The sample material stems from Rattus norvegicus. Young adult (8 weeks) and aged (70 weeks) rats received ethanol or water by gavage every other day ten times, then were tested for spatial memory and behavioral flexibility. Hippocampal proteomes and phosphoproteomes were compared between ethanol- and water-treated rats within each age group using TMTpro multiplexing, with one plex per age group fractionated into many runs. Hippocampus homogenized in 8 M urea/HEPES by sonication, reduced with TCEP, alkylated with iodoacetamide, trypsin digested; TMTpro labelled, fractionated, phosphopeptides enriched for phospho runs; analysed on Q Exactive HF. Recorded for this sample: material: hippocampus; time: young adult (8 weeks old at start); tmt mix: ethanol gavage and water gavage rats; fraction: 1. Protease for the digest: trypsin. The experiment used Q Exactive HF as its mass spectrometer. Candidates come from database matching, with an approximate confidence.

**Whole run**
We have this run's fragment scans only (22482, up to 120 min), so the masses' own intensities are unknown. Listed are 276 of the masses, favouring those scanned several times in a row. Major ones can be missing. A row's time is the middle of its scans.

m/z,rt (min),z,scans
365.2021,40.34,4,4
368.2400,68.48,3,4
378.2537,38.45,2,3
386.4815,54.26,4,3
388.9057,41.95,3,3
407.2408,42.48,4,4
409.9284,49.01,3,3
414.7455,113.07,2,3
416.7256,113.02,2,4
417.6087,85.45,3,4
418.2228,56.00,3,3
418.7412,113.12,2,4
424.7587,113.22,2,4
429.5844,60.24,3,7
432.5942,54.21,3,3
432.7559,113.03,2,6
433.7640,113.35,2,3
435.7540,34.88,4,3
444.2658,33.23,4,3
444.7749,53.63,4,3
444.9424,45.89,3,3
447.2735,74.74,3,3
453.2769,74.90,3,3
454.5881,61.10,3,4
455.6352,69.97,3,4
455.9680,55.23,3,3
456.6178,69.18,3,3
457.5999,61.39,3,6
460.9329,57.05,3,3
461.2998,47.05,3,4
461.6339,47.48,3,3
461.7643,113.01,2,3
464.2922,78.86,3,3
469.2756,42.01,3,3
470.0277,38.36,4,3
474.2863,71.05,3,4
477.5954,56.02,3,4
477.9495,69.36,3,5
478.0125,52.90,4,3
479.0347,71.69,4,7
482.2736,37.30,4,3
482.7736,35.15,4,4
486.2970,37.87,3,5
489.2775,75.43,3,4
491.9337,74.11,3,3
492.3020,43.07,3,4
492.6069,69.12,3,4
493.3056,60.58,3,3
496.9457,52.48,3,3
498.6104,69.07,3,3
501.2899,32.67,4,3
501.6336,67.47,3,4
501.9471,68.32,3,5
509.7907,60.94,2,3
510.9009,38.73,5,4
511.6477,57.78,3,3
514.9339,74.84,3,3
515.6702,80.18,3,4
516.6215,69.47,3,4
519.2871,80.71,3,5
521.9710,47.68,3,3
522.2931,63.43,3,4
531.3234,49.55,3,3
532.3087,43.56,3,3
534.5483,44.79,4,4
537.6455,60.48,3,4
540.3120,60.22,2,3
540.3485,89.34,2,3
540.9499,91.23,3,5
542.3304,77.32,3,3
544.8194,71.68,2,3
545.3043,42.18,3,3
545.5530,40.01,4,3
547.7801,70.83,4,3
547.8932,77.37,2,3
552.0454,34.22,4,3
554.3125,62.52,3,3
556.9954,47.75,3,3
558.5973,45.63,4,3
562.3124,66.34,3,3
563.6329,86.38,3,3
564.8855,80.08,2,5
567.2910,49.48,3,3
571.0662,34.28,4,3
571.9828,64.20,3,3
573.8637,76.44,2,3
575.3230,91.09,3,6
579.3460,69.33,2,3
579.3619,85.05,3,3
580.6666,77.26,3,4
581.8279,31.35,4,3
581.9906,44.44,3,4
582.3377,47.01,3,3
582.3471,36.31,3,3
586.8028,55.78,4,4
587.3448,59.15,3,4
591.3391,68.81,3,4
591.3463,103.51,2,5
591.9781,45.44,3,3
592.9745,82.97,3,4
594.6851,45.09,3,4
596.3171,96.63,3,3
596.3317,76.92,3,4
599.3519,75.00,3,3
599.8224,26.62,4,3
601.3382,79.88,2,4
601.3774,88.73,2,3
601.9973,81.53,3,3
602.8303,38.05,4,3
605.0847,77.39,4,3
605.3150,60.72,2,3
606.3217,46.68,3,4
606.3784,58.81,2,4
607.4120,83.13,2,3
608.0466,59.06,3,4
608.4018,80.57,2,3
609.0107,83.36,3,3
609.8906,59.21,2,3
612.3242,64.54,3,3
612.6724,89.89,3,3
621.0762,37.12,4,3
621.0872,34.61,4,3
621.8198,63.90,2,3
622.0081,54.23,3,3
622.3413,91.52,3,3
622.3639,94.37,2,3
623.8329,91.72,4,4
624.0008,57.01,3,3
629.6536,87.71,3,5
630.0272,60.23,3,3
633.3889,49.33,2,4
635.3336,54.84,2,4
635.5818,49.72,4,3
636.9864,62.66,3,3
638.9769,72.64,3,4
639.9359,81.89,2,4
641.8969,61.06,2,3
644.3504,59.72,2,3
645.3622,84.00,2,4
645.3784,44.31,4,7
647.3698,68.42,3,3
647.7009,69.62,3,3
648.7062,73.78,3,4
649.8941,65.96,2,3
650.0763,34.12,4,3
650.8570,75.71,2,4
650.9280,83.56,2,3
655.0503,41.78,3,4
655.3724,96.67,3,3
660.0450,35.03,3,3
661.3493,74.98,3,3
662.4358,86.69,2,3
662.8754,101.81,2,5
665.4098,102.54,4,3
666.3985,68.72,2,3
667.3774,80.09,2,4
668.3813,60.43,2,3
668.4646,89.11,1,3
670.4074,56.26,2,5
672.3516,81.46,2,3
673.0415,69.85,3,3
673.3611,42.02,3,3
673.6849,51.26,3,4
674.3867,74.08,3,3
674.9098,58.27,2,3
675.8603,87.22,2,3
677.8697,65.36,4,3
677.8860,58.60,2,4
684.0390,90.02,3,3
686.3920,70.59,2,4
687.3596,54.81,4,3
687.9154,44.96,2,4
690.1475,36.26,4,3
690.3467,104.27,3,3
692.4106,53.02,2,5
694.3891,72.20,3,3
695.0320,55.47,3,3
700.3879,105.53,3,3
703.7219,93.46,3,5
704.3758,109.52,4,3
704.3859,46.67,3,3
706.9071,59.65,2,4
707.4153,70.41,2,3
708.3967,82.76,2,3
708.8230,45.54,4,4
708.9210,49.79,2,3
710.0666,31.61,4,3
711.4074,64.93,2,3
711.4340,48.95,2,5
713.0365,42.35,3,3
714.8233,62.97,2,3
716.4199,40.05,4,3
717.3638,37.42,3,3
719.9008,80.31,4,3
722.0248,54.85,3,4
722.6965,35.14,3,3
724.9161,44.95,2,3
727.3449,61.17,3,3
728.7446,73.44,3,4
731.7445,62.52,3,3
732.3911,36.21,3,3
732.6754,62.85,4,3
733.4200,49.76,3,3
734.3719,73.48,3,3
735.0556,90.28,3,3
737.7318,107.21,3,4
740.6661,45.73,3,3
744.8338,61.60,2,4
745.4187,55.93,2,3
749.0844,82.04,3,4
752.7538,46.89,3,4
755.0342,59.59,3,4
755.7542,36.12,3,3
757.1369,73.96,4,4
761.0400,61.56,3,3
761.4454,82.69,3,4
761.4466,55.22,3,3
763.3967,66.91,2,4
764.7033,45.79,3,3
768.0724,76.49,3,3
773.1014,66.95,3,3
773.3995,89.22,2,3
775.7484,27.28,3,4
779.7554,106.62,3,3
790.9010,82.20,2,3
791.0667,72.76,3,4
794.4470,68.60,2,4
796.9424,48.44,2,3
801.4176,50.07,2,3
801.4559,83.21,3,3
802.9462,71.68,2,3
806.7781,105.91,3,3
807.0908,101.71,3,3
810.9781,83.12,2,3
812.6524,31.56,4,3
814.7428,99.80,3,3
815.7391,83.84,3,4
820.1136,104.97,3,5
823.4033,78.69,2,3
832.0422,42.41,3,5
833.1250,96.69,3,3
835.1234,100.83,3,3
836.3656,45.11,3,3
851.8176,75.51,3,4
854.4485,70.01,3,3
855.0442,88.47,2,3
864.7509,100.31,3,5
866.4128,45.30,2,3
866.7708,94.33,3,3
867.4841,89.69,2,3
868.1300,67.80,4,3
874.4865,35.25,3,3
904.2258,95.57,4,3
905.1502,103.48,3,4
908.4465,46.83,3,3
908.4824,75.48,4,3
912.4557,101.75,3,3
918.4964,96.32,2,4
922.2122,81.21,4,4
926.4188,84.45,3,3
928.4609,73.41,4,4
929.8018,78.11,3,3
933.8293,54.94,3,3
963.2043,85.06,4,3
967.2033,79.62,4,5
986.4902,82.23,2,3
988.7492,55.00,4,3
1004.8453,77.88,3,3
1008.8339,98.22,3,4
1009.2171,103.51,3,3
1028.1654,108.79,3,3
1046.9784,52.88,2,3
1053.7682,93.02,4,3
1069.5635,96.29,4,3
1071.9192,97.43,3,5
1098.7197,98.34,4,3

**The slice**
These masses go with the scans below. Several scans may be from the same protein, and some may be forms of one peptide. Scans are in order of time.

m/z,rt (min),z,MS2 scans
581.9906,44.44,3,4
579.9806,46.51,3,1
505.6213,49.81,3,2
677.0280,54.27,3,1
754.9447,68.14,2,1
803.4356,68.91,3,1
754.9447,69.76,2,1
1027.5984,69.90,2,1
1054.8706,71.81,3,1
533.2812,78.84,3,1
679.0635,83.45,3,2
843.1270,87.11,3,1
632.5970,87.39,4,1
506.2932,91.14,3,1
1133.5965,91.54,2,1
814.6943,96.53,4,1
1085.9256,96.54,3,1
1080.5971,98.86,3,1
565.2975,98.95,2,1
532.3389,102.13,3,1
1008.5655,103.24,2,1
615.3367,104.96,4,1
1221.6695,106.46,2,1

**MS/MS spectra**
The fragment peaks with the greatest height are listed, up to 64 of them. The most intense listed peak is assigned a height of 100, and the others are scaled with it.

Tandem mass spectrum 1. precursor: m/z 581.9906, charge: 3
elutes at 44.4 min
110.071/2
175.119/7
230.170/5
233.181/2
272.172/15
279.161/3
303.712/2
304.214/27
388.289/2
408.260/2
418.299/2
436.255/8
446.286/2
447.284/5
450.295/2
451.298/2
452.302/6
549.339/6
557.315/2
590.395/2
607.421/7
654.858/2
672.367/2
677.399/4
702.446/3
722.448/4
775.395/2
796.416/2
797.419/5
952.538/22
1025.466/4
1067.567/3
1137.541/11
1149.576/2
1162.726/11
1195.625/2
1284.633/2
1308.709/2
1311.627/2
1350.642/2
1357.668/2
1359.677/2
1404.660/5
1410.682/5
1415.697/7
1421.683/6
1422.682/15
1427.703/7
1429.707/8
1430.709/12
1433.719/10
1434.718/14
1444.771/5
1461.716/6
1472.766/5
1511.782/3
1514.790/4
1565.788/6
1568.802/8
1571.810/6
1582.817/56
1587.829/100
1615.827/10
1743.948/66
Assigned peaks: 175.119 is y1, 304.214 is y2^2, 408.260 is a1, 436.255 is b1, 549.339 is b2, 590.395 is y2-17, 607.421 is y2, 654.858 is y8^2, 677.399 is b3, 722.448 is y3, 775.395 is b4-17, 952.538 is y5, 1067.567 is y6, 1137.541 is b7, 1195.625 is y7, 1308.709 is y8, 1743.948 is precursor
Shortlist:
1. [+304.2071]-MLQDTEDK[+304.2071]R - 99%
Protein: Actin-binding protein WASF1 (Wasf1, Q5BJU7)

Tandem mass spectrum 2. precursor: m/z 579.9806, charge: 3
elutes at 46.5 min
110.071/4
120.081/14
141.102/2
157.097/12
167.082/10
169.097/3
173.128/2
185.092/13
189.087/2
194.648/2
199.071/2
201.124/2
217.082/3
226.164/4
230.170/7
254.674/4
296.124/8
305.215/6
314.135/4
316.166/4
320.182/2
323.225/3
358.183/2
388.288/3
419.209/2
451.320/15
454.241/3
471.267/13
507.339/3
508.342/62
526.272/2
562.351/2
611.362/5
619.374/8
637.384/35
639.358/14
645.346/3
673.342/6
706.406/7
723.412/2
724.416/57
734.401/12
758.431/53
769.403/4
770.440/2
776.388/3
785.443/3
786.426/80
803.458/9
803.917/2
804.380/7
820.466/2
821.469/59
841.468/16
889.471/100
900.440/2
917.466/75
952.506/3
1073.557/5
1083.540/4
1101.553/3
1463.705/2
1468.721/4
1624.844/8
Assigned peaks: 120.081 is imm. F, 141.102 is int. PA-28, 157.097 is int. PS-28, 167.082 is int. PS-18, 169.097 is int. PA, 173.128 is a2, 185.092 is int. PS, 189.087 is int. SE-28, 199.071 is int. SE-18, 201.124 is b2, 217.082 is int. SE, 226.164 is y1^2, 254.674 is y2^2, 296.124 is int. PSE-18, 305.215 is whole tag, 314.135 is int. PSE, 316.166 is int. PAF, 320.182 is b6^2, 358.183 is int. SNR, 451.320 is y1, 454.241 is b4-17, 471.267 is b4, 508.342 is y2, 611.362 is a6, 619.374 is y3-18, 637.384 is y3, 639.358 is b6, 706.406 is y4-18, 724.416 is y4, 758.431 is a7, 769.403 is y11^2, 786.426 is b7, 803.458 is y5-18, 803.917 is y12-18^2, 821.469 is y5, 889.471 is a8, 900.440 is b8-17, 917.466 is b8, 952.506 is y6, 1073.557 is a10, 1083.540 is b10-18, 1101.553 is b10, 1624.844 is y12
Shortlist:
1. ISNRPAFMPSEGK[+304.2071] - 99%
Protein: a variant or close relative of Alpha-actinin-1 (Actn1, Q9Z1P2)

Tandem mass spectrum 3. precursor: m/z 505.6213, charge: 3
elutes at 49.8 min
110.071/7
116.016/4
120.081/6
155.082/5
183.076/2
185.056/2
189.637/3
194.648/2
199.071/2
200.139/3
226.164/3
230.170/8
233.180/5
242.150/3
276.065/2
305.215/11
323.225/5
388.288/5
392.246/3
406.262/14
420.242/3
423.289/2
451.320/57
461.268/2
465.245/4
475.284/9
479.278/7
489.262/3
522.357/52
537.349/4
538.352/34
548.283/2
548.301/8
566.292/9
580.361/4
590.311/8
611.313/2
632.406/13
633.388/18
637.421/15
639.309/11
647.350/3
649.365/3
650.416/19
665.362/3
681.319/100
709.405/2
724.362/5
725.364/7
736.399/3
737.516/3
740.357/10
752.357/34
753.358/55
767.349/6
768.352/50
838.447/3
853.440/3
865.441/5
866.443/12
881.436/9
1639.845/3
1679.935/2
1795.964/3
Assigned peaks: 226.164 is y1^2, 242.150 is int. LQ, 276.065 is int. C[+57.0215]D, 305.215 is whole tag, 406.262 is b1, 451.320 is y1, 475.284 is y6^2, 522.357 is y2, 548.283 is b2-18, 566.292 is b2, 632.406 is y3-18, 633.388 is y3-17, 650.416 is y3, 681.319 is b3, 724.362 is a4, 752.357 is b4, 865.441 is b5
Shortlist:
1. [+304.2071]-TC[+57.0215]DALQAK[+304.2071] - 99%
Protein: proton-translocating NAD(P)(+) transhydrogenase (Nnt, A0A8I6A0P0)

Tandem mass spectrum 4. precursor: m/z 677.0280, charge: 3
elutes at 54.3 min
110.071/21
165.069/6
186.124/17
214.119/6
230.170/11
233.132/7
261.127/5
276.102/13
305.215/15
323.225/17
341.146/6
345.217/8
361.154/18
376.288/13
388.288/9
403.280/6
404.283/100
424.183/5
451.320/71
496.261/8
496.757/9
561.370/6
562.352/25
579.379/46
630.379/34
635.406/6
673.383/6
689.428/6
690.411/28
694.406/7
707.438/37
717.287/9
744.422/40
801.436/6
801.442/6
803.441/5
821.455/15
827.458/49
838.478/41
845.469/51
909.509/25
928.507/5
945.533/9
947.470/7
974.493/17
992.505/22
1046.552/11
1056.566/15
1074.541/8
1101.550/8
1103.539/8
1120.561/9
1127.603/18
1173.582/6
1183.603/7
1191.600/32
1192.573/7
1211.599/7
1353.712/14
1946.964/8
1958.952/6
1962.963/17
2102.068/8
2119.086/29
Assigned peaks: 276.102 is int. M[+15.9949]Q, 305.215 is whole tag, 341.146 is int. PEN, 376.288 is a1, 404.283 is b1, 451.320 is y1, 561.370 is y2-18, 562.352 is y2-17, 579.379 is y2, 630.379 is b3, 689.428 is y3-18, 690.411 is y3-17, 707.438 is y3, 717.287 is int. PENTM[+15.9949]Q, 744.422 is b4, 821.455 is y4-17, 827.458 is b5-18, 838.478 is y4, 845.469 is b5, 909.509 is y5, 928.507 is b6-64, 974.493 is b6-18, 992.505 is b6, 1056.566 is b7-64, 1103.539 is b7-17, 1120.561 is b7, 1127.603 is b8-64, 1173.582 is b8-18, 1191.600 is b8
Shortlist:
1. [+304.2071]-VPENTM[+15.9949]QAMQQK[+304.2071] - 99%
Protein: Alpha-actinin-1 (Actn1, Q9Z1P2)

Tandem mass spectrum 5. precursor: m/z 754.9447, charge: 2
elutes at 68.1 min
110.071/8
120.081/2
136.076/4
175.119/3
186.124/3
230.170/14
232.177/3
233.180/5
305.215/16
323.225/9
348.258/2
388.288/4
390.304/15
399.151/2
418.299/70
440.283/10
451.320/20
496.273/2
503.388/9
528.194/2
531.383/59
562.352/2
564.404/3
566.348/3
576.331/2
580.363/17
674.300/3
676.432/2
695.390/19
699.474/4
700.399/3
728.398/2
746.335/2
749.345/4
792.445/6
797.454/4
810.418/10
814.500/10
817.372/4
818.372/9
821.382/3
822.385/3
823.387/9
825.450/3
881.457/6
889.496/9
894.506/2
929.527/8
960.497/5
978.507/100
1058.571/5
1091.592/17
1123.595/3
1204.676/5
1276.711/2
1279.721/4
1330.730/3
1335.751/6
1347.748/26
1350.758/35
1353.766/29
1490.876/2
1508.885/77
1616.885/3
Assigned peaks: 305.215 is whole tag, 390.304 is a1, 399.151 is int. PADN[+0.9840], 418.299 is b1, 451.320 is y1, 503.388 is a2, 528.194 is int. PADN[+0.9840]E, 531.383 is b2, 562.352 is y2-18, 580.363 is y2, 695.390 is y3, 699.474 is b4, 810.418 is y4, 814.500 is b5, 881.457 is y5, 929.527 is b6, 960.497 is y6-18, 978.507 is y6, 1058.571 is b7, 1091.592 is y7, 1508.885 is precursor
Shortlist:
1. [+304.2071]-LIPADN[+0.9840]EK[+304.2071] - 99%
Protein: Dihydrolipoyllysine-residue acetyltransferase component of pyruvate dehydrogenase complex, mitochondrial (Dlat, P08461)

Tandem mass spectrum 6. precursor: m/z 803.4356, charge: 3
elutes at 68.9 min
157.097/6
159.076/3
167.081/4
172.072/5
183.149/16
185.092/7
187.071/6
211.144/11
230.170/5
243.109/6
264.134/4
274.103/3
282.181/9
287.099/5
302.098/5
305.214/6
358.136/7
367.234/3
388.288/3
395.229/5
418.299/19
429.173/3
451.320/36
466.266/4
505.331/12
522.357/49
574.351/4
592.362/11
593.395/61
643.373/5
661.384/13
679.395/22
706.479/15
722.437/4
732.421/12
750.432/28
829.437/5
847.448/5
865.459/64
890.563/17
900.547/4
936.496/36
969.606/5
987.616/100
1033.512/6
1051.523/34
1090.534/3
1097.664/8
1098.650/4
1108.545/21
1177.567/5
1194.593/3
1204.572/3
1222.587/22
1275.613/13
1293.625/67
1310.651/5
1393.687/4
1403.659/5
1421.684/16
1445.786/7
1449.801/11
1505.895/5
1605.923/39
Assigned peaks: -
Shortlist: unassigned

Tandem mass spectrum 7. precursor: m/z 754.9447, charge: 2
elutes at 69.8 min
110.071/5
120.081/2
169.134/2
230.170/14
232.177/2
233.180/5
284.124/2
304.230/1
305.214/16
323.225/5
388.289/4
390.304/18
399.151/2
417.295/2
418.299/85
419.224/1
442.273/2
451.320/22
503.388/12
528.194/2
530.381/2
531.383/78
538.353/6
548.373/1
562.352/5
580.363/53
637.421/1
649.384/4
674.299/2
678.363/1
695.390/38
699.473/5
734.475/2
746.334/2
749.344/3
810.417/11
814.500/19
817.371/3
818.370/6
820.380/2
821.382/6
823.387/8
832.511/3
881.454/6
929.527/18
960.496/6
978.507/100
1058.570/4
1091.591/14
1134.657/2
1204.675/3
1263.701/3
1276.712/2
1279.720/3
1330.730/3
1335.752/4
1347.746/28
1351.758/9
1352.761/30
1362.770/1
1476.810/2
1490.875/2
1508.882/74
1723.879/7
Same precursor as scan 5, but 2 min later. Recurring here: scan 5's b7, y1, y2, y3, y4, y5, y6 and y7.
Assigned peaks: 284.124 is int. PAD, 305.214 is whole tag, 390.304 is a1, 399.151 is int. PADN[+0.9840], 418.299 is b1, 451.320 is y1, 503.388 is a2, 528.194 is int. PADN[+0.9840]E, 531.383 is b2, 562.352 is y2-18, 580.363 is y2, 678.363 is y3-17, 695.390 is y3, 699.473 is b4, 810.417 is y4, 814.500 is b5, 881.454 is y5, 929.527 is b6, 960.496 is y6-18, 978.507 is y6, 1058.570 is b7, 1091.591 is y7, 1508.882 is precursor
Shortlist:
1. [+304.2071]-LIPADN[+0.9840]EK[+304.2071] - 99%
Protein: Dihydrolipoyllysine-residue acetyltransferase component of pyruvate dehydrogenase complex, mitochondrial (Dlat, P08461)

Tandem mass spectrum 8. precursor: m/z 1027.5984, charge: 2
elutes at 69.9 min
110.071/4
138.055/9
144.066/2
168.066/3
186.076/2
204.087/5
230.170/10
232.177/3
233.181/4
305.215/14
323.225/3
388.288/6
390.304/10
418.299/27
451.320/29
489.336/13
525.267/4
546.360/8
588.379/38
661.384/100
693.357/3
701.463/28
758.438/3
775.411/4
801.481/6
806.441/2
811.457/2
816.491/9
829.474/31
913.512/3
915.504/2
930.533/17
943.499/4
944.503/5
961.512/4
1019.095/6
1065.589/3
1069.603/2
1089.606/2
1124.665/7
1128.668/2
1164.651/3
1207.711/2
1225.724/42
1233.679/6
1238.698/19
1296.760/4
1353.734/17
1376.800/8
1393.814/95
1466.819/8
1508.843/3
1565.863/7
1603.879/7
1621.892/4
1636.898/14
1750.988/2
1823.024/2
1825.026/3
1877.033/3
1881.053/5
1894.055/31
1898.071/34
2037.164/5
Assigned peaks: 110.071 is imm. H, 305.215 is whole tag, 390.304 is a1, 418.299 is b1, 451.320 is y1, 489.336 is b2, 525.267 is int. PVVND, 546.360 is b3, 588.379 is y2, 661.384 is b4, 701.463 is y3, 758.438 is b5, 801.481 is a6, 811.457 is b6-18, 816.491 is y4, 829.474 is b6, 913.512 is y5-17, 930.533 is y5, 1019.095 is precursor-17^2, 1124.665 is b9, 1128.668 is y7, 1207.711 is y8-18, 1225.724 is y8, 1238.698 is b10, 1296.760 is y9, 1353.734 is b11, 1393.814 is y10, 1466.819 is b12, 1508.843 is y11, 1565.863 is y12, 1603.879 is b13, 1636.898 is y13
Shortlist:
1. [+304.2071]-LAGDPAPVVNDIHK[+304.2071] - 99%
Protein: Dystroglycan 1 (Dag1, F1M8K0)

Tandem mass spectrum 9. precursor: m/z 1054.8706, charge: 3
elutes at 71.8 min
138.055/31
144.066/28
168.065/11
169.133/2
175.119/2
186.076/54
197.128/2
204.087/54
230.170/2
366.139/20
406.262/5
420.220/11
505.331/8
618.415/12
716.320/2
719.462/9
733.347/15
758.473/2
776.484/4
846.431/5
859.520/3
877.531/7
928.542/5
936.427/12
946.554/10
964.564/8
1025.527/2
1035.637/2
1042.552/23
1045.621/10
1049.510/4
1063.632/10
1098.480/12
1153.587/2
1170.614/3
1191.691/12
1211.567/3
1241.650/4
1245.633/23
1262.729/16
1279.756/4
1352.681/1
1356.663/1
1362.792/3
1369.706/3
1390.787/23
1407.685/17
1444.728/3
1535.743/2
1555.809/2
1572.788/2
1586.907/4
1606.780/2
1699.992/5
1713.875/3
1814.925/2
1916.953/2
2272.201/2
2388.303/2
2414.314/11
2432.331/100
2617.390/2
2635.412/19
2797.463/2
Assigned peaks: 138.055 is HexNAc fragment, 144.066 is HexNAc fragment, 168.065 is HexNAc-2H2O, 169.133 is int. PV-28, 175.119 is y1, 186.076 is HexNAc-H2O, 197.128 is int. PV, 204.087 is HexNAc, 366.139 is HexHexNAc, 406.262 is b1, 420.220 is y4, 505.331 is b2, 618.415 is b3, 716.320 is y7-17, 719.462 is b4, 733.347 is y7, 758.473 is b5-18, 776.484 is b5, 846.431 is y8, 859.520 is b6-18, 877.531 is b6, 946.554 is b7-18, 964.564 is b7, 1025.527 is y10-17, 1035.637 is a8, 1042.552 is y10, 1045.621 is b8-18, 1063.632 is b8, 1153.587 is y11-17, 1170.614 is y11, 1191.691 is b9, 1241.650 is y12, 1262.729 is b10, 1352.681 is y13-17, 1362.792 is a11, 1369.706 is y13, 1390.787 is b11, 1555.809 is y15, 1586.907 is b13, 1699.992 is b14, 1713.875 is y17, 1814.925 is y18, 2432.331 is Y0, 2635.412 is Y1
Shortlist:
1. [+304.2071]-TVLTGTSVQAQPVLPTDSASR with O-linked sugar of composition HexNAc2Hex2 (+730.264 Da); the site is not settled - 90%
Protein: Brevican core protein (Bcan, P55068)

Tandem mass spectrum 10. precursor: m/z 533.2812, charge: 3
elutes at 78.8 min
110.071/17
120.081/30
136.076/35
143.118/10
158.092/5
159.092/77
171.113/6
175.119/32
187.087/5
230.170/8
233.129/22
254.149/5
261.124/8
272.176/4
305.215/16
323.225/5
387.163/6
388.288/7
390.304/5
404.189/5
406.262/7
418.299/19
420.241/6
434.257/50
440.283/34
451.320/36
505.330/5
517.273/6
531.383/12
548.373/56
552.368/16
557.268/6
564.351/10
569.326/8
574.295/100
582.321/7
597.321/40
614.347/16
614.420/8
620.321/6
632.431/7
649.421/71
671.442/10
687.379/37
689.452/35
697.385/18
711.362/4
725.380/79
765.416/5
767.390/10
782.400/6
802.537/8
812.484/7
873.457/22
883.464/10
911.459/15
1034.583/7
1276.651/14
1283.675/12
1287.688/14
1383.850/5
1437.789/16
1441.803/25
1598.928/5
Assigned peaks: 136.076 is imm. Y, 143.118 is int. IG-28, 158.092 is y1-17, 159.092 is imm. W, 171.113 is int. IG, 175.119 is y1, 305.215 is whole tag, 387.163 is y3-17, 404.189 is y3, 406.262 is a1, 434.257 is b1, 517.273 is y4, 557.268 is y5-17, 569.326 is a2, 574.295 is y5, 597.321 is b2, 687.379 is y6, 697.385 is a3, 725.380 is b3, 873.457 is y7, 883.464 is a4, 911.459 is b4
Shortlist:
1. [+304.2071]-EYQWIGLNDR - 99%
Protein: Brevican core protein (Bcan, P55068)

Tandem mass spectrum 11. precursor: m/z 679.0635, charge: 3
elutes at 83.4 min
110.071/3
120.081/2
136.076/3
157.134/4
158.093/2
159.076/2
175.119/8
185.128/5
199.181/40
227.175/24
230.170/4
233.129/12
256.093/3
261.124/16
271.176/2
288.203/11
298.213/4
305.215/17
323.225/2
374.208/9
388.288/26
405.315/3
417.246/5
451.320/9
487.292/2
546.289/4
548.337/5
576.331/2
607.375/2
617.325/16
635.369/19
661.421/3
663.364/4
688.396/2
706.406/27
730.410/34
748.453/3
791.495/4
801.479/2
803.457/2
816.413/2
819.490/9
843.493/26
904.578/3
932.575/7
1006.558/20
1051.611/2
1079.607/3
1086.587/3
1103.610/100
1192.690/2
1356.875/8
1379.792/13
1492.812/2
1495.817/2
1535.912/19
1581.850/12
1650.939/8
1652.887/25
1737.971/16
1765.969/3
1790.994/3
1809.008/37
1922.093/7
Assigned peaks: 136.076 is imm. Y, 157.134 is int. LA-28, 158.093 is y1-17, 159.076 is int. AS, 175.119 is y1, 185.128 is int. LA, 199.181 is a2, 227.175 is b2, 233.129 is int. PY-28, 261.124 is int. PY, 271.176 is y2-17, 288.203 is y2, 298.213 is b3, 305.215 is whole tag, 374.208 is int. PYI, 417.246 is y3, 487.292 is int. PYIL, 546.289 is y4, 548.337 is int. DK[+304.2071], 617.325 is y5, 635.369 is int. SDK[+304.2071], 706.406 is int. ASDK[+304.2071], 730.410 is y6, 843.493 is y7, 904.578 is a6, 932.575 is b6, 1006.558 is y8, 1086.587 is y9-17, 1103.610 is y9, 1192.690 is b8, 1535.912 is y10, 1650.939 is y11, 1737.971 is y12, 1790.994 is y13-18, 1809.008 is y13, 1922.093 is y14
Shortlist:
1. ILASDK[+304.2071]PYILAEELR - 99%
Protein: a variant or close relative of Alpha-actinin-1 (Actn1, Q9Z1P2)

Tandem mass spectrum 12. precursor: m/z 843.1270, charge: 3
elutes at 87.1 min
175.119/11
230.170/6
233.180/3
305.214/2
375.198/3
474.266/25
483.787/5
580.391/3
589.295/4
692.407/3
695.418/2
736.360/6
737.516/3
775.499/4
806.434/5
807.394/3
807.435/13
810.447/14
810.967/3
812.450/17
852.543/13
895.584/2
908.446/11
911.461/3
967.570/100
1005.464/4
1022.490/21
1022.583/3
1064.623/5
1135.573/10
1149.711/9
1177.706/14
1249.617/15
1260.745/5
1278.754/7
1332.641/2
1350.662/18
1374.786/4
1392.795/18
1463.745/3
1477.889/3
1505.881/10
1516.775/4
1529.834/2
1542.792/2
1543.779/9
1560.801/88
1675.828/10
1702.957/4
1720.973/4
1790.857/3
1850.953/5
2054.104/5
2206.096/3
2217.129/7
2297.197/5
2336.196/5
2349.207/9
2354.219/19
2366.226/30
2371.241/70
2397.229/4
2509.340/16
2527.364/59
Assigned peaks: 175.119 is y1, 305.214 is whole tag, 375.198 is y3, 474.266 is y4, 589.295 is y5, 736.360 is y6, 737.516 is b1, 807.394 is y7, 852.543 is b2, 908.446 is y8, 967.570 is b3, 1005.464 is y9-17, 1022.490 is y9, 1064.623 is b4, 1135.573 is y10, 1149.711 is a5, 1177.706 is b5, 1249.617 is y11, 1260.745 is b6-18, 1278.754 is b6, 1332.641 is y12-18, 1350.662 is y12, 1374.786 is b7-18, 1392.795 is b7, 1463.745 is y13, 1477.889 is a8, 1505.881 is b8, 1542.792 is y14-18, 1543.779 is y14-17, 1560.801 is y14, 1675.828 is y15, 1702.957 is b10-18, 1720.973 is b10, 1790.857 is y16, 2054.104 is b13, 2527.364 is precursor
Shortlist:
1. [+304.2071]-K[+304.2071]DDPLTNLNTAFDVAER - 99%
Protein: Alpha-actinin-1 (Actn1, Q9Z1P2)

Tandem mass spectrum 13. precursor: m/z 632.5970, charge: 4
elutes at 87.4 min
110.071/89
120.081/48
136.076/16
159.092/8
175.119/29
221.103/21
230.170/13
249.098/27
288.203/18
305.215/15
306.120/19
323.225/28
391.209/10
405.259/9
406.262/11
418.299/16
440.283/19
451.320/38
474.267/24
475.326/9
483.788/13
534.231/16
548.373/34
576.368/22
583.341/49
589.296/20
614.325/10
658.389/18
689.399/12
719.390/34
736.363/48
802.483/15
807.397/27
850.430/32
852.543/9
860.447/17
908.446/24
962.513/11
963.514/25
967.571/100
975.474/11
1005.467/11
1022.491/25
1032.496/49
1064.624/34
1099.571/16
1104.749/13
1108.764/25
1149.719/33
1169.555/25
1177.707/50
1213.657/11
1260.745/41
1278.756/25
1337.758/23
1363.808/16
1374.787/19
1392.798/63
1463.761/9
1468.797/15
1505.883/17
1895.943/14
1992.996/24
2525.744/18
Same neutral mass as scan 12, at another charge and at about the same time. Recurring here: that scan's y1, y4, y5, y6, y7, y8, y9 and y13.
Assigned peaks: 120.081 is imm. F, 175.119 is y1, 305.215 is whole tag, 474.267 is y4, 589.296 is y5, 736.363 is y6, 807.397 is y7, 852.543 is b2, 908.446 is y8, 967.571 is b3, 1005.467 is y9-17, 1022.491 is y9, 1064.624 is b4, 1149.719 is a5, 1177.707 is b5, 1260.745 is b6-18, 1278.756 is b6, 1374.787 is b7-18, 1392.798 is b7, 1463.761 is y13, 1505.883 is b8
Shortlist:
1. [+304.2071]-K[+304.2071]DDPLTNLNTAFDVAER - 99%
Protein: Alpha-actinin-1 (Actn1, Q9Z1P2)

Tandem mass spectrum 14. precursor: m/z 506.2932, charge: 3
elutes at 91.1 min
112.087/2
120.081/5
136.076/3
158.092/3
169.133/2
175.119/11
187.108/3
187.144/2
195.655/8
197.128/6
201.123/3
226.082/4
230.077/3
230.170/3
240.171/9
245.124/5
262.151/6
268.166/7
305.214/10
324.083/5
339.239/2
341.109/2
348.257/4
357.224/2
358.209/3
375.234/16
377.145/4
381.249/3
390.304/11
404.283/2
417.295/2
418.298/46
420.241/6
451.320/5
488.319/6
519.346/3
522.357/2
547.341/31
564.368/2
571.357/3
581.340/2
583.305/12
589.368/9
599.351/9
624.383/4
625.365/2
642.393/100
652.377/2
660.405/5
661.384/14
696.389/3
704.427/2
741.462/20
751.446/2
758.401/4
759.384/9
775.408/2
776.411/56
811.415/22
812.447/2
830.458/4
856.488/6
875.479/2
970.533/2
Assigned peaks: 112.087 is imm. R-17, 158.092 is y1-17, 169.133 is int. T[-18.0106]I-28, 175.119 is y1, 197.128 is int. T[-18.0106]I, 201.123 is int. LS, 230.077 is int. ND, 245.124 is y2-17, 262.151 is y2, 268.166 is int. AT[-18.0106]I, 305.214 is whole tag, 357.224 is y3-18, 358.209 is y3-17, 375.234 is y3, 381.249 is int. AT[-18.0106]IL, 390.304 is a1, 418.298 is b1, 488.319 is y4, 519.346 is a2, 547.341 is b2, 571.357 is y5, 624.383 is y6-18, 625.365 is y6-17, 642.393 is y6, 661.384 is b3, 741.462 is y7, 758.401 is b4-18, 759.384 is b4-17, 776.411 is b4, 856.488 is y8, 875.479 is b5, 970.533 is y9
Shortlist:
1. [+304.2071]-IENDVAT[-18.0106]ILSR - 70%
Protein: Actin-binding protein WASF1 (Wasf1, Q5BJU7), if the peptide is right

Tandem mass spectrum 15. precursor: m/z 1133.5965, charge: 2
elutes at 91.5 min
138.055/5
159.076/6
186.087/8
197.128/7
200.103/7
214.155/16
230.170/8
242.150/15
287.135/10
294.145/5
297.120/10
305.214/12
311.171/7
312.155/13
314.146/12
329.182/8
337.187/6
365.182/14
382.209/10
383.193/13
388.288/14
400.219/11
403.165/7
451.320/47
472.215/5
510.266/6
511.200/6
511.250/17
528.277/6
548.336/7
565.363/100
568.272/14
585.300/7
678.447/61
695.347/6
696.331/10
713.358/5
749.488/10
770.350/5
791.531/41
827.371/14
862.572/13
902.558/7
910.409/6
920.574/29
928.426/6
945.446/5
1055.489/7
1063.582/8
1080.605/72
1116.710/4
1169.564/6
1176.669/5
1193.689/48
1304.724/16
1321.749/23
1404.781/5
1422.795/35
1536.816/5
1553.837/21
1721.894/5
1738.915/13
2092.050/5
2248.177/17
Assigned peaks: 159.076 is int. SA, 186.087 is int. QG, 200.103 is int. AQ, 214.155 is a2, 242.150 is b2, 287.135 is int. SAQ, 305.214 is whole tag, 311.171 is b3-18, 312.155 is b3-17, 314.146 is int. QGQ, 329.182 is b3, 382.209 is b4-18, 383.193 is b4-17, 400.219 is b4, 403.165 is int. LC[+57.0215]E, 451.320 is y1, 510.266 is b5-18, 511.250 is b5-17, 528.277 is b5, 548.336 is y2-17, 565.363 is y2, 568.272 is b6-17, 585.300 is b6, 678.447 is y3, 695.347 is b7-18, 696.331 is b7-17, 713.358 is b7, 791.531 is y4, 827.371 is b8-17, 902.558 is y5-18, 920.574 is y5, 928.426 is b9-17, 945.446 is b9, 1055.489 is b10-18, 1063.582 is y6-17, 1080.605 is y6, 1169.564 is b11-17, 1176.669 is y7-17, 1193.689 is y7, 1304.724 is y8-17, 1321.749 is y8, 1404.781 is y9-18, 1422.795 is y9, 1536.816 is y10-17, 1553.837 is y10, 1721.894 is y12-17, 1738.915 is y12
Shortlist:
1. QLSAQGQMTQLC[+57.0215]ELINK[+304.2071] - 99%
Protein: COP9 signalosome complex subunit 3 (Cops3, Q68FW9)

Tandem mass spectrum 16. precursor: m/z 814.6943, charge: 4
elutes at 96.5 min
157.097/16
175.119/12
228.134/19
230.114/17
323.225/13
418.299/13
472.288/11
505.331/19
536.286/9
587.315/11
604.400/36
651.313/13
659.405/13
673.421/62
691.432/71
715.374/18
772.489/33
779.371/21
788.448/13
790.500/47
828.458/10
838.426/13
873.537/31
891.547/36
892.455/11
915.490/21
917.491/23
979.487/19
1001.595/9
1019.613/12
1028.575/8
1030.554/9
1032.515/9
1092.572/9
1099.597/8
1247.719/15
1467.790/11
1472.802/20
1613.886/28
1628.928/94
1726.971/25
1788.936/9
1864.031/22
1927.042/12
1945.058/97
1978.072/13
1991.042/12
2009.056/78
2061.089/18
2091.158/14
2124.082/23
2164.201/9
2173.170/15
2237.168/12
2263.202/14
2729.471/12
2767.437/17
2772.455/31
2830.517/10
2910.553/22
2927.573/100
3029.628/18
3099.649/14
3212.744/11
Assigned peaks: 175.119 is y1, 230.114 is int. TQ, 418.299 is b1, 472.288 is y4-64, 505.331 is b2, 536.286 is y4, 587.315 is y5-64, 604.400 is b3, 651.313 is y5, 659.405 is int. PK[+304.2071]E, 673.421 is b4-18, 691.432 is b4, 715.374 is y6-64, 772.489 is b5-18, 779.371 is y6, 788.448 is int. PK[+304.2071]EE, 790.500 is b5, 828.458 is y7-64, 873.537 is b6-18, 891.547 is b6, 892.455 is y7, 915.490 is y8-64, 917.491 is int. PK[+304.2071]EEE, 979.487 is y8, 1001.595 is b7-18, 1019.613 is b7, 1028.575 is y9-64, 1092.572 is y9, 1247.719 is b9, 1945.058 is y14-64, 1991.042 is y14-18, 2009.056 is y14, 2124.082 is y15, 2164.201 is b14, 2173.170 is y16-64, 2237.168 is y16
Shortlist:
1. [+304.2071]-LSVSVTQLDPK[+304.2071]EEELSLQDITM[+15.9949]R - 99%
Protein: Actin-binding protein WASF1 (Wasf1, Q5BJU7)

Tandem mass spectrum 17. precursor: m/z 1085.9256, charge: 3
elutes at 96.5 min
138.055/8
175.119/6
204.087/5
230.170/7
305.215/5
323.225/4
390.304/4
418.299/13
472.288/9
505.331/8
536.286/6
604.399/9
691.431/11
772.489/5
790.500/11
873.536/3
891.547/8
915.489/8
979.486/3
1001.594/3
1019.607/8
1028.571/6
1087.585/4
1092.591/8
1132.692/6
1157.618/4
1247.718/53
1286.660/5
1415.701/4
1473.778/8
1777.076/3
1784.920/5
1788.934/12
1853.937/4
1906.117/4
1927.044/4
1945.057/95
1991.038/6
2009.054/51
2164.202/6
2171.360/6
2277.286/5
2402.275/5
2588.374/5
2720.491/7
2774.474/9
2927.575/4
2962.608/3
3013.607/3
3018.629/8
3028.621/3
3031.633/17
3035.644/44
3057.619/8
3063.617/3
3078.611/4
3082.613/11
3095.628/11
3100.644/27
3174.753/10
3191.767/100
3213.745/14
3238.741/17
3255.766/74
Same neutral mass as scan 16, at another charge and at about the same time. Shared peaks include that scan's b6, b7, b9, b14, y1, y4, y8 and y14.
Assigned peaks: 175.119 is y1, 305.215 is whole tag, 390.304 is a1, 418.299 is b1, 472.288 is y4-64, 505.331 is b2, 536.286 is y4, 604.399 is b3, 691.431 is b4, 772.489 is b5-18, 790.500 is b5, 873.536 is b6-18, 891.547 is b6, 915.489 is y8-64, 979.486 is y8, 1001.594 is b7-18, 1019.607 is b7, 1028.571 is y9-64, 1132.692 is b8, 1157.618 is y10-64, 1247.718 is b9, 1286.660 is y11-64, 1415.701 is y12-64, 1777.076 is b11, 1906.117 is b12, 1945.057 is y14-64, 1991.038 is y14-18, 2009.054 is y14, 2164.202 is b14, 2277.286 is b15, 2402.275 is y18-64, 2588.374 is y20-64, 2720.491 is b19, 2774.474 is y22-64, 3255.766 is precursor
Shortlist:
1. [+304.2071]-LSVSVTQLDPK[+304.2071]EEELSLQDITM[+15.9949]R - 99%
Protein: Actin-binding protein WASF1 (Wasf1, Q5BJU7)

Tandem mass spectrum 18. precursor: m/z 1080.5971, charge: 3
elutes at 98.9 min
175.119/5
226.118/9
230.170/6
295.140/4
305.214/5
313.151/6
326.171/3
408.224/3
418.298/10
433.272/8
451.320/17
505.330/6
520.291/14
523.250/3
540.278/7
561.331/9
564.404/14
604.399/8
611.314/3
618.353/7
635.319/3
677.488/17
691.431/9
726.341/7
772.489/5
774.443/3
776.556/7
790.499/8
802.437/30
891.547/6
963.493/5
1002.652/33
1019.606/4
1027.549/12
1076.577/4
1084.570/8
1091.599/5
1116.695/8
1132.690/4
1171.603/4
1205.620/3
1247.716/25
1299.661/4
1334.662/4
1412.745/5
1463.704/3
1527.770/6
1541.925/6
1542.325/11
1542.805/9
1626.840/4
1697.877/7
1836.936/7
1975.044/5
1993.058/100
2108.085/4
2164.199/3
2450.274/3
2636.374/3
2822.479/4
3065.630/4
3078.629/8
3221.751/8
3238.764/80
Compared with scan 16, this peptide measures about 15.98 Da lighter. Shared peaks include scan 16's b3, b4, b5, b6, b7, b9, b14 and y1. Shifted by that mass: scan 16's y5 to 635.319, y8 to 963.493, y9 to 1076.577, y14 to 1993.058, y15 to 2108.085.
Assigned peaks: 175.119 is y1, 305.214 is whole tag, 326.171 is int. LDP, 418.298 is b1, 505.330 is b2, 520.291 is y4, 604.399 is b3, 635.319 is y5, 691.431 is b4, 772.489 is b5-18, 790.499 is b5, 891.547 is b6, 963.493 is y8, 1019.606 is b7, 1076.577 is y9, 1132.690 is b8, 1205.620 is y10, 1247.716 is b9, 1334.662 is y11, 1463.704 is y12, 1975.044 is y14-18, 1993.058 is y14, 2108.085 is y15, 2164.199 is b14, 2450.274 is y18, 2636.374 is y20, 2822.479 is y22
Shortlist:
1. [+304.2071]-LSVSVTQLDPK[+304.2071]EEELSLQDITMR - 99%
Protein: Actin-binding protein WASF1 (Wasf1, Q5BJU7)

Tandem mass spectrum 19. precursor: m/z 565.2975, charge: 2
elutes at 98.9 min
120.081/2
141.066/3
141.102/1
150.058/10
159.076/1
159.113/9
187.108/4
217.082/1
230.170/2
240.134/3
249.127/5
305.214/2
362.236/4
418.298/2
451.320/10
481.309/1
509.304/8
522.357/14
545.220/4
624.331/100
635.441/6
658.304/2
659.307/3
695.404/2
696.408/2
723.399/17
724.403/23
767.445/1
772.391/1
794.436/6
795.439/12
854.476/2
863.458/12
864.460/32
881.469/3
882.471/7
Assigned peaks: 120.081 is imm. F, 141.066 is int. AS-18, 150.058 is y1, 159.076 is int. AS, 159.113 is int. SV-28, 187.108 is int. SV, 249.127 is y2, 305.214 is whole tag, 362.236 is b1, 481.309 is a2, 509.304 is b2, 624.331 is b3, 695.404 is a4, 723.399 is b4, 794.436 is b5, 863.458 is b6-18, 881.469 is b6
Shortlist:
1. [+304.2071]-GFDVASVM - 99%
Protein: Dihydrolipoyllysine-residue acetyltransferase component of pyruvate dehydrogenase complex, mitochondrial (Dlat, P08461)

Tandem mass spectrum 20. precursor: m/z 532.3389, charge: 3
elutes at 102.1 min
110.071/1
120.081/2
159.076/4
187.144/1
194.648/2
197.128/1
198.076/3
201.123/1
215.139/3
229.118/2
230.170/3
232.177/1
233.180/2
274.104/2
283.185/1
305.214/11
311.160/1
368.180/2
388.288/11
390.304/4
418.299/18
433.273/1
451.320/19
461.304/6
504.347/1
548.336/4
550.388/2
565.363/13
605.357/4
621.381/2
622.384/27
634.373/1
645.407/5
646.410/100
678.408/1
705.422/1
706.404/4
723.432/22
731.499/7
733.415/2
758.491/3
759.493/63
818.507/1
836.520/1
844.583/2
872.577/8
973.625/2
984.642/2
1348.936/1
Assigned peaks: 159.076 is int. TG, 187.144 is int. LT-28, 197.128 is int. LT-18, 201.123 is int. ID-28, 215.139 is int. LT, 229.118 is int. ID, 283.185 is y2^2, 305.214 is whole tag, 390.304 is a1, 418.299 is b1, 451.320 is y1, 548.336 is y2-17, 565.363 is y2, 605.357 is y3-17, 622.384 is y3, 646.410 is b3, 705.422 is y4-18, 706.404 is y4-17, 723.432 is y4, 731.499 is a4, 759.493 is b4, 818.507 is y5-18, 836.520 is y5, 844.583 is a5, 872.577 is b5, 973.625 is b6
Shortlist:
1. [+304.2071]-LIDLLTGNK[+304.2071] - 99%
Protein: Sterile alpha motif domain containing 9 (Samd9, A0A0G2JVW6)

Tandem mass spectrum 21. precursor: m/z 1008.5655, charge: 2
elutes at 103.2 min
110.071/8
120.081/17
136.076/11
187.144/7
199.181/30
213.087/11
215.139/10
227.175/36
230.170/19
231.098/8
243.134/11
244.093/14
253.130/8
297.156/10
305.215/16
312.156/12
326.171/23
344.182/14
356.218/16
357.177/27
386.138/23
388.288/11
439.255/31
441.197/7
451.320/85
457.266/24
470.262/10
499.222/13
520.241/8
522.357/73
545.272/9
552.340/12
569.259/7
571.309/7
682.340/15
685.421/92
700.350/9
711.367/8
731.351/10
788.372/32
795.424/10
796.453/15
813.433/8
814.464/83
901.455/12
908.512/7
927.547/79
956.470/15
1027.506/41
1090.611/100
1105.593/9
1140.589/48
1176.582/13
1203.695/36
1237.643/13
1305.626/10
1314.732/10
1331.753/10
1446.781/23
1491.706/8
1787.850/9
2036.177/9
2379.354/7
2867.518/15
Assigned peaks: 136.076 is imm. Y, 187.144 is int. TI-28, 199.181 is a2, 213.087 is int. ET-18, 215.139 is int. TI, 227.175 is b2, 231.098 is int. ET, 243.134 is int. LE, 244.093 is int. DQ, 305.215 is whole tag, 326.171 is int. LET-18, 344.182 is int. LET, 356.218 is b3, 357.177 is int. IDQ, 439.255 is b4-18, 451.320 is y1, 457.266 is b4, 470.262 is int. IDQL, 520.241 is int. DQLY, 522.357 is y2, 552.340 is b5-18, 569.259 is int. YLEY, 685.421 is y3, 795.424 is b7-18, 796.453 is y4-18, 813.433 is b7, 814.464 is y4, 908.512 is b8-18, 927.547 is y5, 1090.611 is y6, 1203.695 is y7, 1314.732 is y8-17, 1331.753 is y8, 1446.781 is y9
Shortlist:
1. LLETIDQLYLEYAK[+304.2071] - 99%
Protein: Alpha-actinin-1 (Actn1, Q9Z1P2)

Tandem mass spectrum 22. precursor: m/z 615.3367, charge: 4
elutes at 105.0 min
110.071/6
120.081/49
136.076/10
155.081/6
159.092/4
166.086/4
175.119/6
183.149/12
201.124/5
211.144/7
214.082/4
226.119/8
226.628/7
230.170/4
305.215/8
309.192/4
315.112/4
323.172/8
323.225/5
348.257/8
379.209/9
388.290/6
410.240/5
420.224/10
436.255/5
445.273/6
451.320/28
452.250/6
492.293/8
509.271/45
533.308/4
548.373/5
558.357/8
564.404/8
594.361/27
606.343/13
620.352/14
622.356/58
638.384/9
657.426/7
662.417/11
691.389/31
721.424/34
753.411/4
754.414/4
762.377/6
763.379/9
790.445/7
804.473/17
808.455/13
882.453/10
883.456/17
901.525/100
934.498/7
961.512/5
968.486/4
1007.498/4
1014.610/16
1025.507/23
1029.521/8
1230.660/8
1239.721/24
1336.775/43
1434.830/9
Assigned peaks: 120.081 is imm. F, 155.081 is int. GP, 175.119 is y1, 183.149 is int. LP-28, 211.144 is int. LP, 226.119 is int. PQ, 305.215 is whole tag, 315.112 is int. C[+57.0215]GP, 323.172 is int. PPQ, 379.209 is y3, 410.240 is int. PLAQ, 420.224 is int. PPPQ, 436.255 is int. PPQL, 445.273 is b2-64, 452.250 is b1, 492.293 is y4, 509.271 is b2, 533.308 is int. PPPQL, 558.357 is b3-64, 594.361 is a3, 620.352 is y5, 622.356 is b3, 657.426 is b4-64, 691.389 is y6, 721.424 is b4, 790.445 is b5-18, 804.473 is y7, 808.455 is b5, 901.525 is y8, 961.512 is b7-64, 968.486 is b6, 1007.498 is b7-18, 1014.610 is y9, 1025.507 is b7, 1239.721 is y11, 1336.775 is y12
Shortlist:
1. [+304.2071]-M[+15.9949]GLVSC[+57.0215]GPPPQLPLAQIFGR - 99%
Protein: Brevican core protein (Bcan, P55068)

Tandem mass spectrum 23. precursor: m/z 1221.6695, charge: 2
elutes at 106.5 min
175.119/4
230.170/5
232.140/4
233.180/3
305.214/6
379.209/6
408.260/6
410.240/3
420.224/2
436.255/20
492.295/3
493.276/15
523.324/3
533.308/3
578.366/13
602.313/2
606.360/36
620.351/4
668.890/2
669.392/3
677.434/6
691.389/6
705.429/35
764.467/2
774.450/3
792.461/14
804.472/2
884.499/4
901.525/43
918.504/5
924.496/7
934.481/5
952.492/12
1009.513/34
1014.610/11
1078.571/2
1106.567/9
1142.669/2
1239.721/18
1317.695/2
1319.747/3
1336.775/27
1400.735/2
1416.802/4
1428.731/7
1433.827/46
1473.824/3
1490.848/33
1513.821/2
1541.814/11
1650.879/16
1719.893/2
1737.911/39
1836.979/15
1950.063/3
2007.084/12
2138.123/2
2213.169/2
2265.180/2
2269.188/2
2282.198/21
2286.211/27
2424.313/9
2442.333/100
Compared with scan 22, this peptide measures about 15.99 Da lighter. Recurring here: scan 22's y4, y5, y6, y7, y8, y9, y11 and y12. Moved by the same mass: that scan's b1 to 436.255, b2 to 493.276, b3 to 606.360, b4 to 705.429, b5 to 792.461.
Assigned peaks: 175.119 is y1, 232.140 is y2, 305.214 is whole tag, 379.209 is y3, 408.260 is a1, 410.240 is int. PLAQ, 420.224 is int. PPPQ, 436.255 is b1, 492.295 is y4, 493.276 is b2, 523.324 is int. PLAQI, 533.308 is int. PPPQL, 578.366 is a3, 606.360 is b3, 620.351 is y5, 668.890 is y12^2, 677.434 is a4, 691.389 is y6, 705.429 is b4, 764.467 is a5, 774.450 is b5-18, 792.461 is b5, 804.472 is y7, 884.499 is y8-17, 901.525 is y8, 924.496 is a6, 934.481 is b6-18, 952.492 is b6, 1009.513 is b7, 1014.610 is y9, 1078.571 is a8, 1106.567 is b8, 1142.669 is y10, 1239.721 is y11, 1319.747 is y12-17, 1336.775 is y12, 1400.735 is a11, 1416.802 is y13-17, 1428.731 is b11, 1433.827 is y13, 1473.824 is y14-17, 1490.848 is y14, 1513.821 is a12, 1541.814 is b12, 1650.879 is y15, 1719.893 is y16-18, 1737.911 is y16, 1836.979 is y17, 1950.063 is y18, 2007.084 is y19, 2442.333 is precursor
Shortlist:
1. [+304.2071]-MGLVSC[+57.0215]GPPPQLPLAQIFGR - 99%
Protein: Brevican core protein (Bcan, P55068)

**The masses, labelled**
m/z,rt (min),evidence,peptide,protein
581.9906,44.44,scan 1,[+304.2071]-MLQDTEDK[+304.2071]R,Wasf1
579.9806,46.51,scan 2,ISNRPAFMPSEGK[+304.2071],a variant or close relative of Actn1
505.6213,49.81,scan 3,[+304.2071]-TC[+57.0215]DALQAK[+304.2071],Nnt
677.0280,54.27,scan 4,[+304.2071]-VPENTM[+15.9949]QAMQQK[+304.2071],Actn1
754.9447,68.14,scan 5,[+304.2071]-LIPADN[+0.9840]EK[+304.2071],Dlat
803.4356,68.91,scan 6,not assigned,-
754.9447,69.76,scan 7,[+304.2071]-LIPADN[+0.9840]EK[+304.2071],Dlat
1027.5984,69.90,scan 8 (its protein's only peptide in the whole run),[+304.2071]-LAGDPAPVVNDIHK[+304.2071],Dag1 (rests on one peptide)
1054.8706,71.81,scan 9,"[+304.2071]-TVLTGTSVQAQPVLPTDSASR, carrying O-linked sugar of composition HexNAc2Hex2 (+730.264 Da) at an undetermined site",Bcan
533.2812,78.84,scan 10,[+304.2071]-EYQWIGLNDR,Bcan
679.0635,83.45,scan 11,ILASDK[+304.2071]PYILAEELR,a variant or close relative of Actn1
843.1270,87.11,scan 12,[+304.2071]-K[+304.2071]DDPLTNLNTAFDVAER,Actn1
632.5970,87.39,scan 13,[+304.2071]-K[+304.2071]DDPLTNLNTAFDVAER,Actn1
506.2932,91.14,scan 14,[+304.2071]-IENDVAT[-18.0106]ILSR (uncertain),"Wasf1, if the peptide is right"
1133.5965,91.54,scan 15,QLSAQGQMTQLC[+57.0215]ELINK[+304.2071],Cops3
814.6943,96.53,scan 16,[+304.2071]-LSVSVTQLDPK[+304.2071]EEELSLQDITM[+15.9949]R,Wasf1
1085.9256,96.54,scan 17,[+304.2071]-LSVSVTQLDPK[+304.2071]EEELSLQDITM[+15.9949]R,Wasf1
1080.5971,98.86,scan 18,[+304.2071]-LSVSVTQLDPK[+304.2071]EEELSLQDITMR,Wasf1
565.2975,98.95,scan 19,[+304.2071]-GFDVASVM,Dlat
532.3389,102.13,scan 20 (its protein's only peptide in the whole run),[+304.2071]-LIDLLTGNK[+304.2071],Samd9 (rests on one peptide)
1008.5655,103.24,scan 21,LLETIDQLYLEYAK[+304.2071],Actn1
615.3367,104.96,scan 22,[+304.2071]-M[+15.9949]GLVSC[+57.0215]GPPPQLPLAQIFGR,Bcan
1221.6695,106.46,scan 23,[+304.2071]-MGLVSC[+57.0215]GPPPQLPLAQIFGR,Bcan

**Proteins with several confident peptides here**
- Scans 1, 16, 17 and 18: 2 peptides of Actin-binding protein WASF1 (Wasf1, Q5BJU7). These scans cover residues 76-98 and 165-173 of its 559 residues. Scan 14 may belong here too.
- Scans 2, 4, 11, 12, 13 and 21: 5 peptides of Alpha-actinin-1 (Actn1, Q9Z1P2) or of its close relatives.
- Scans 5, 7 and 19: 2 peptides of Dihydrolipoyllysine-residue acetyltransferase component of pyruvate dehydrogenase complex, mitochondrial (Dlat, P08461). These scans cover residues 582-597 of its 632 residues.
- Scans 9, 10, 22 and 23: 3 peptides of Brevican core protein (Bcan, P55068). These scans cover residues 594-614, 717-726 and 786-805 of its 883 residues.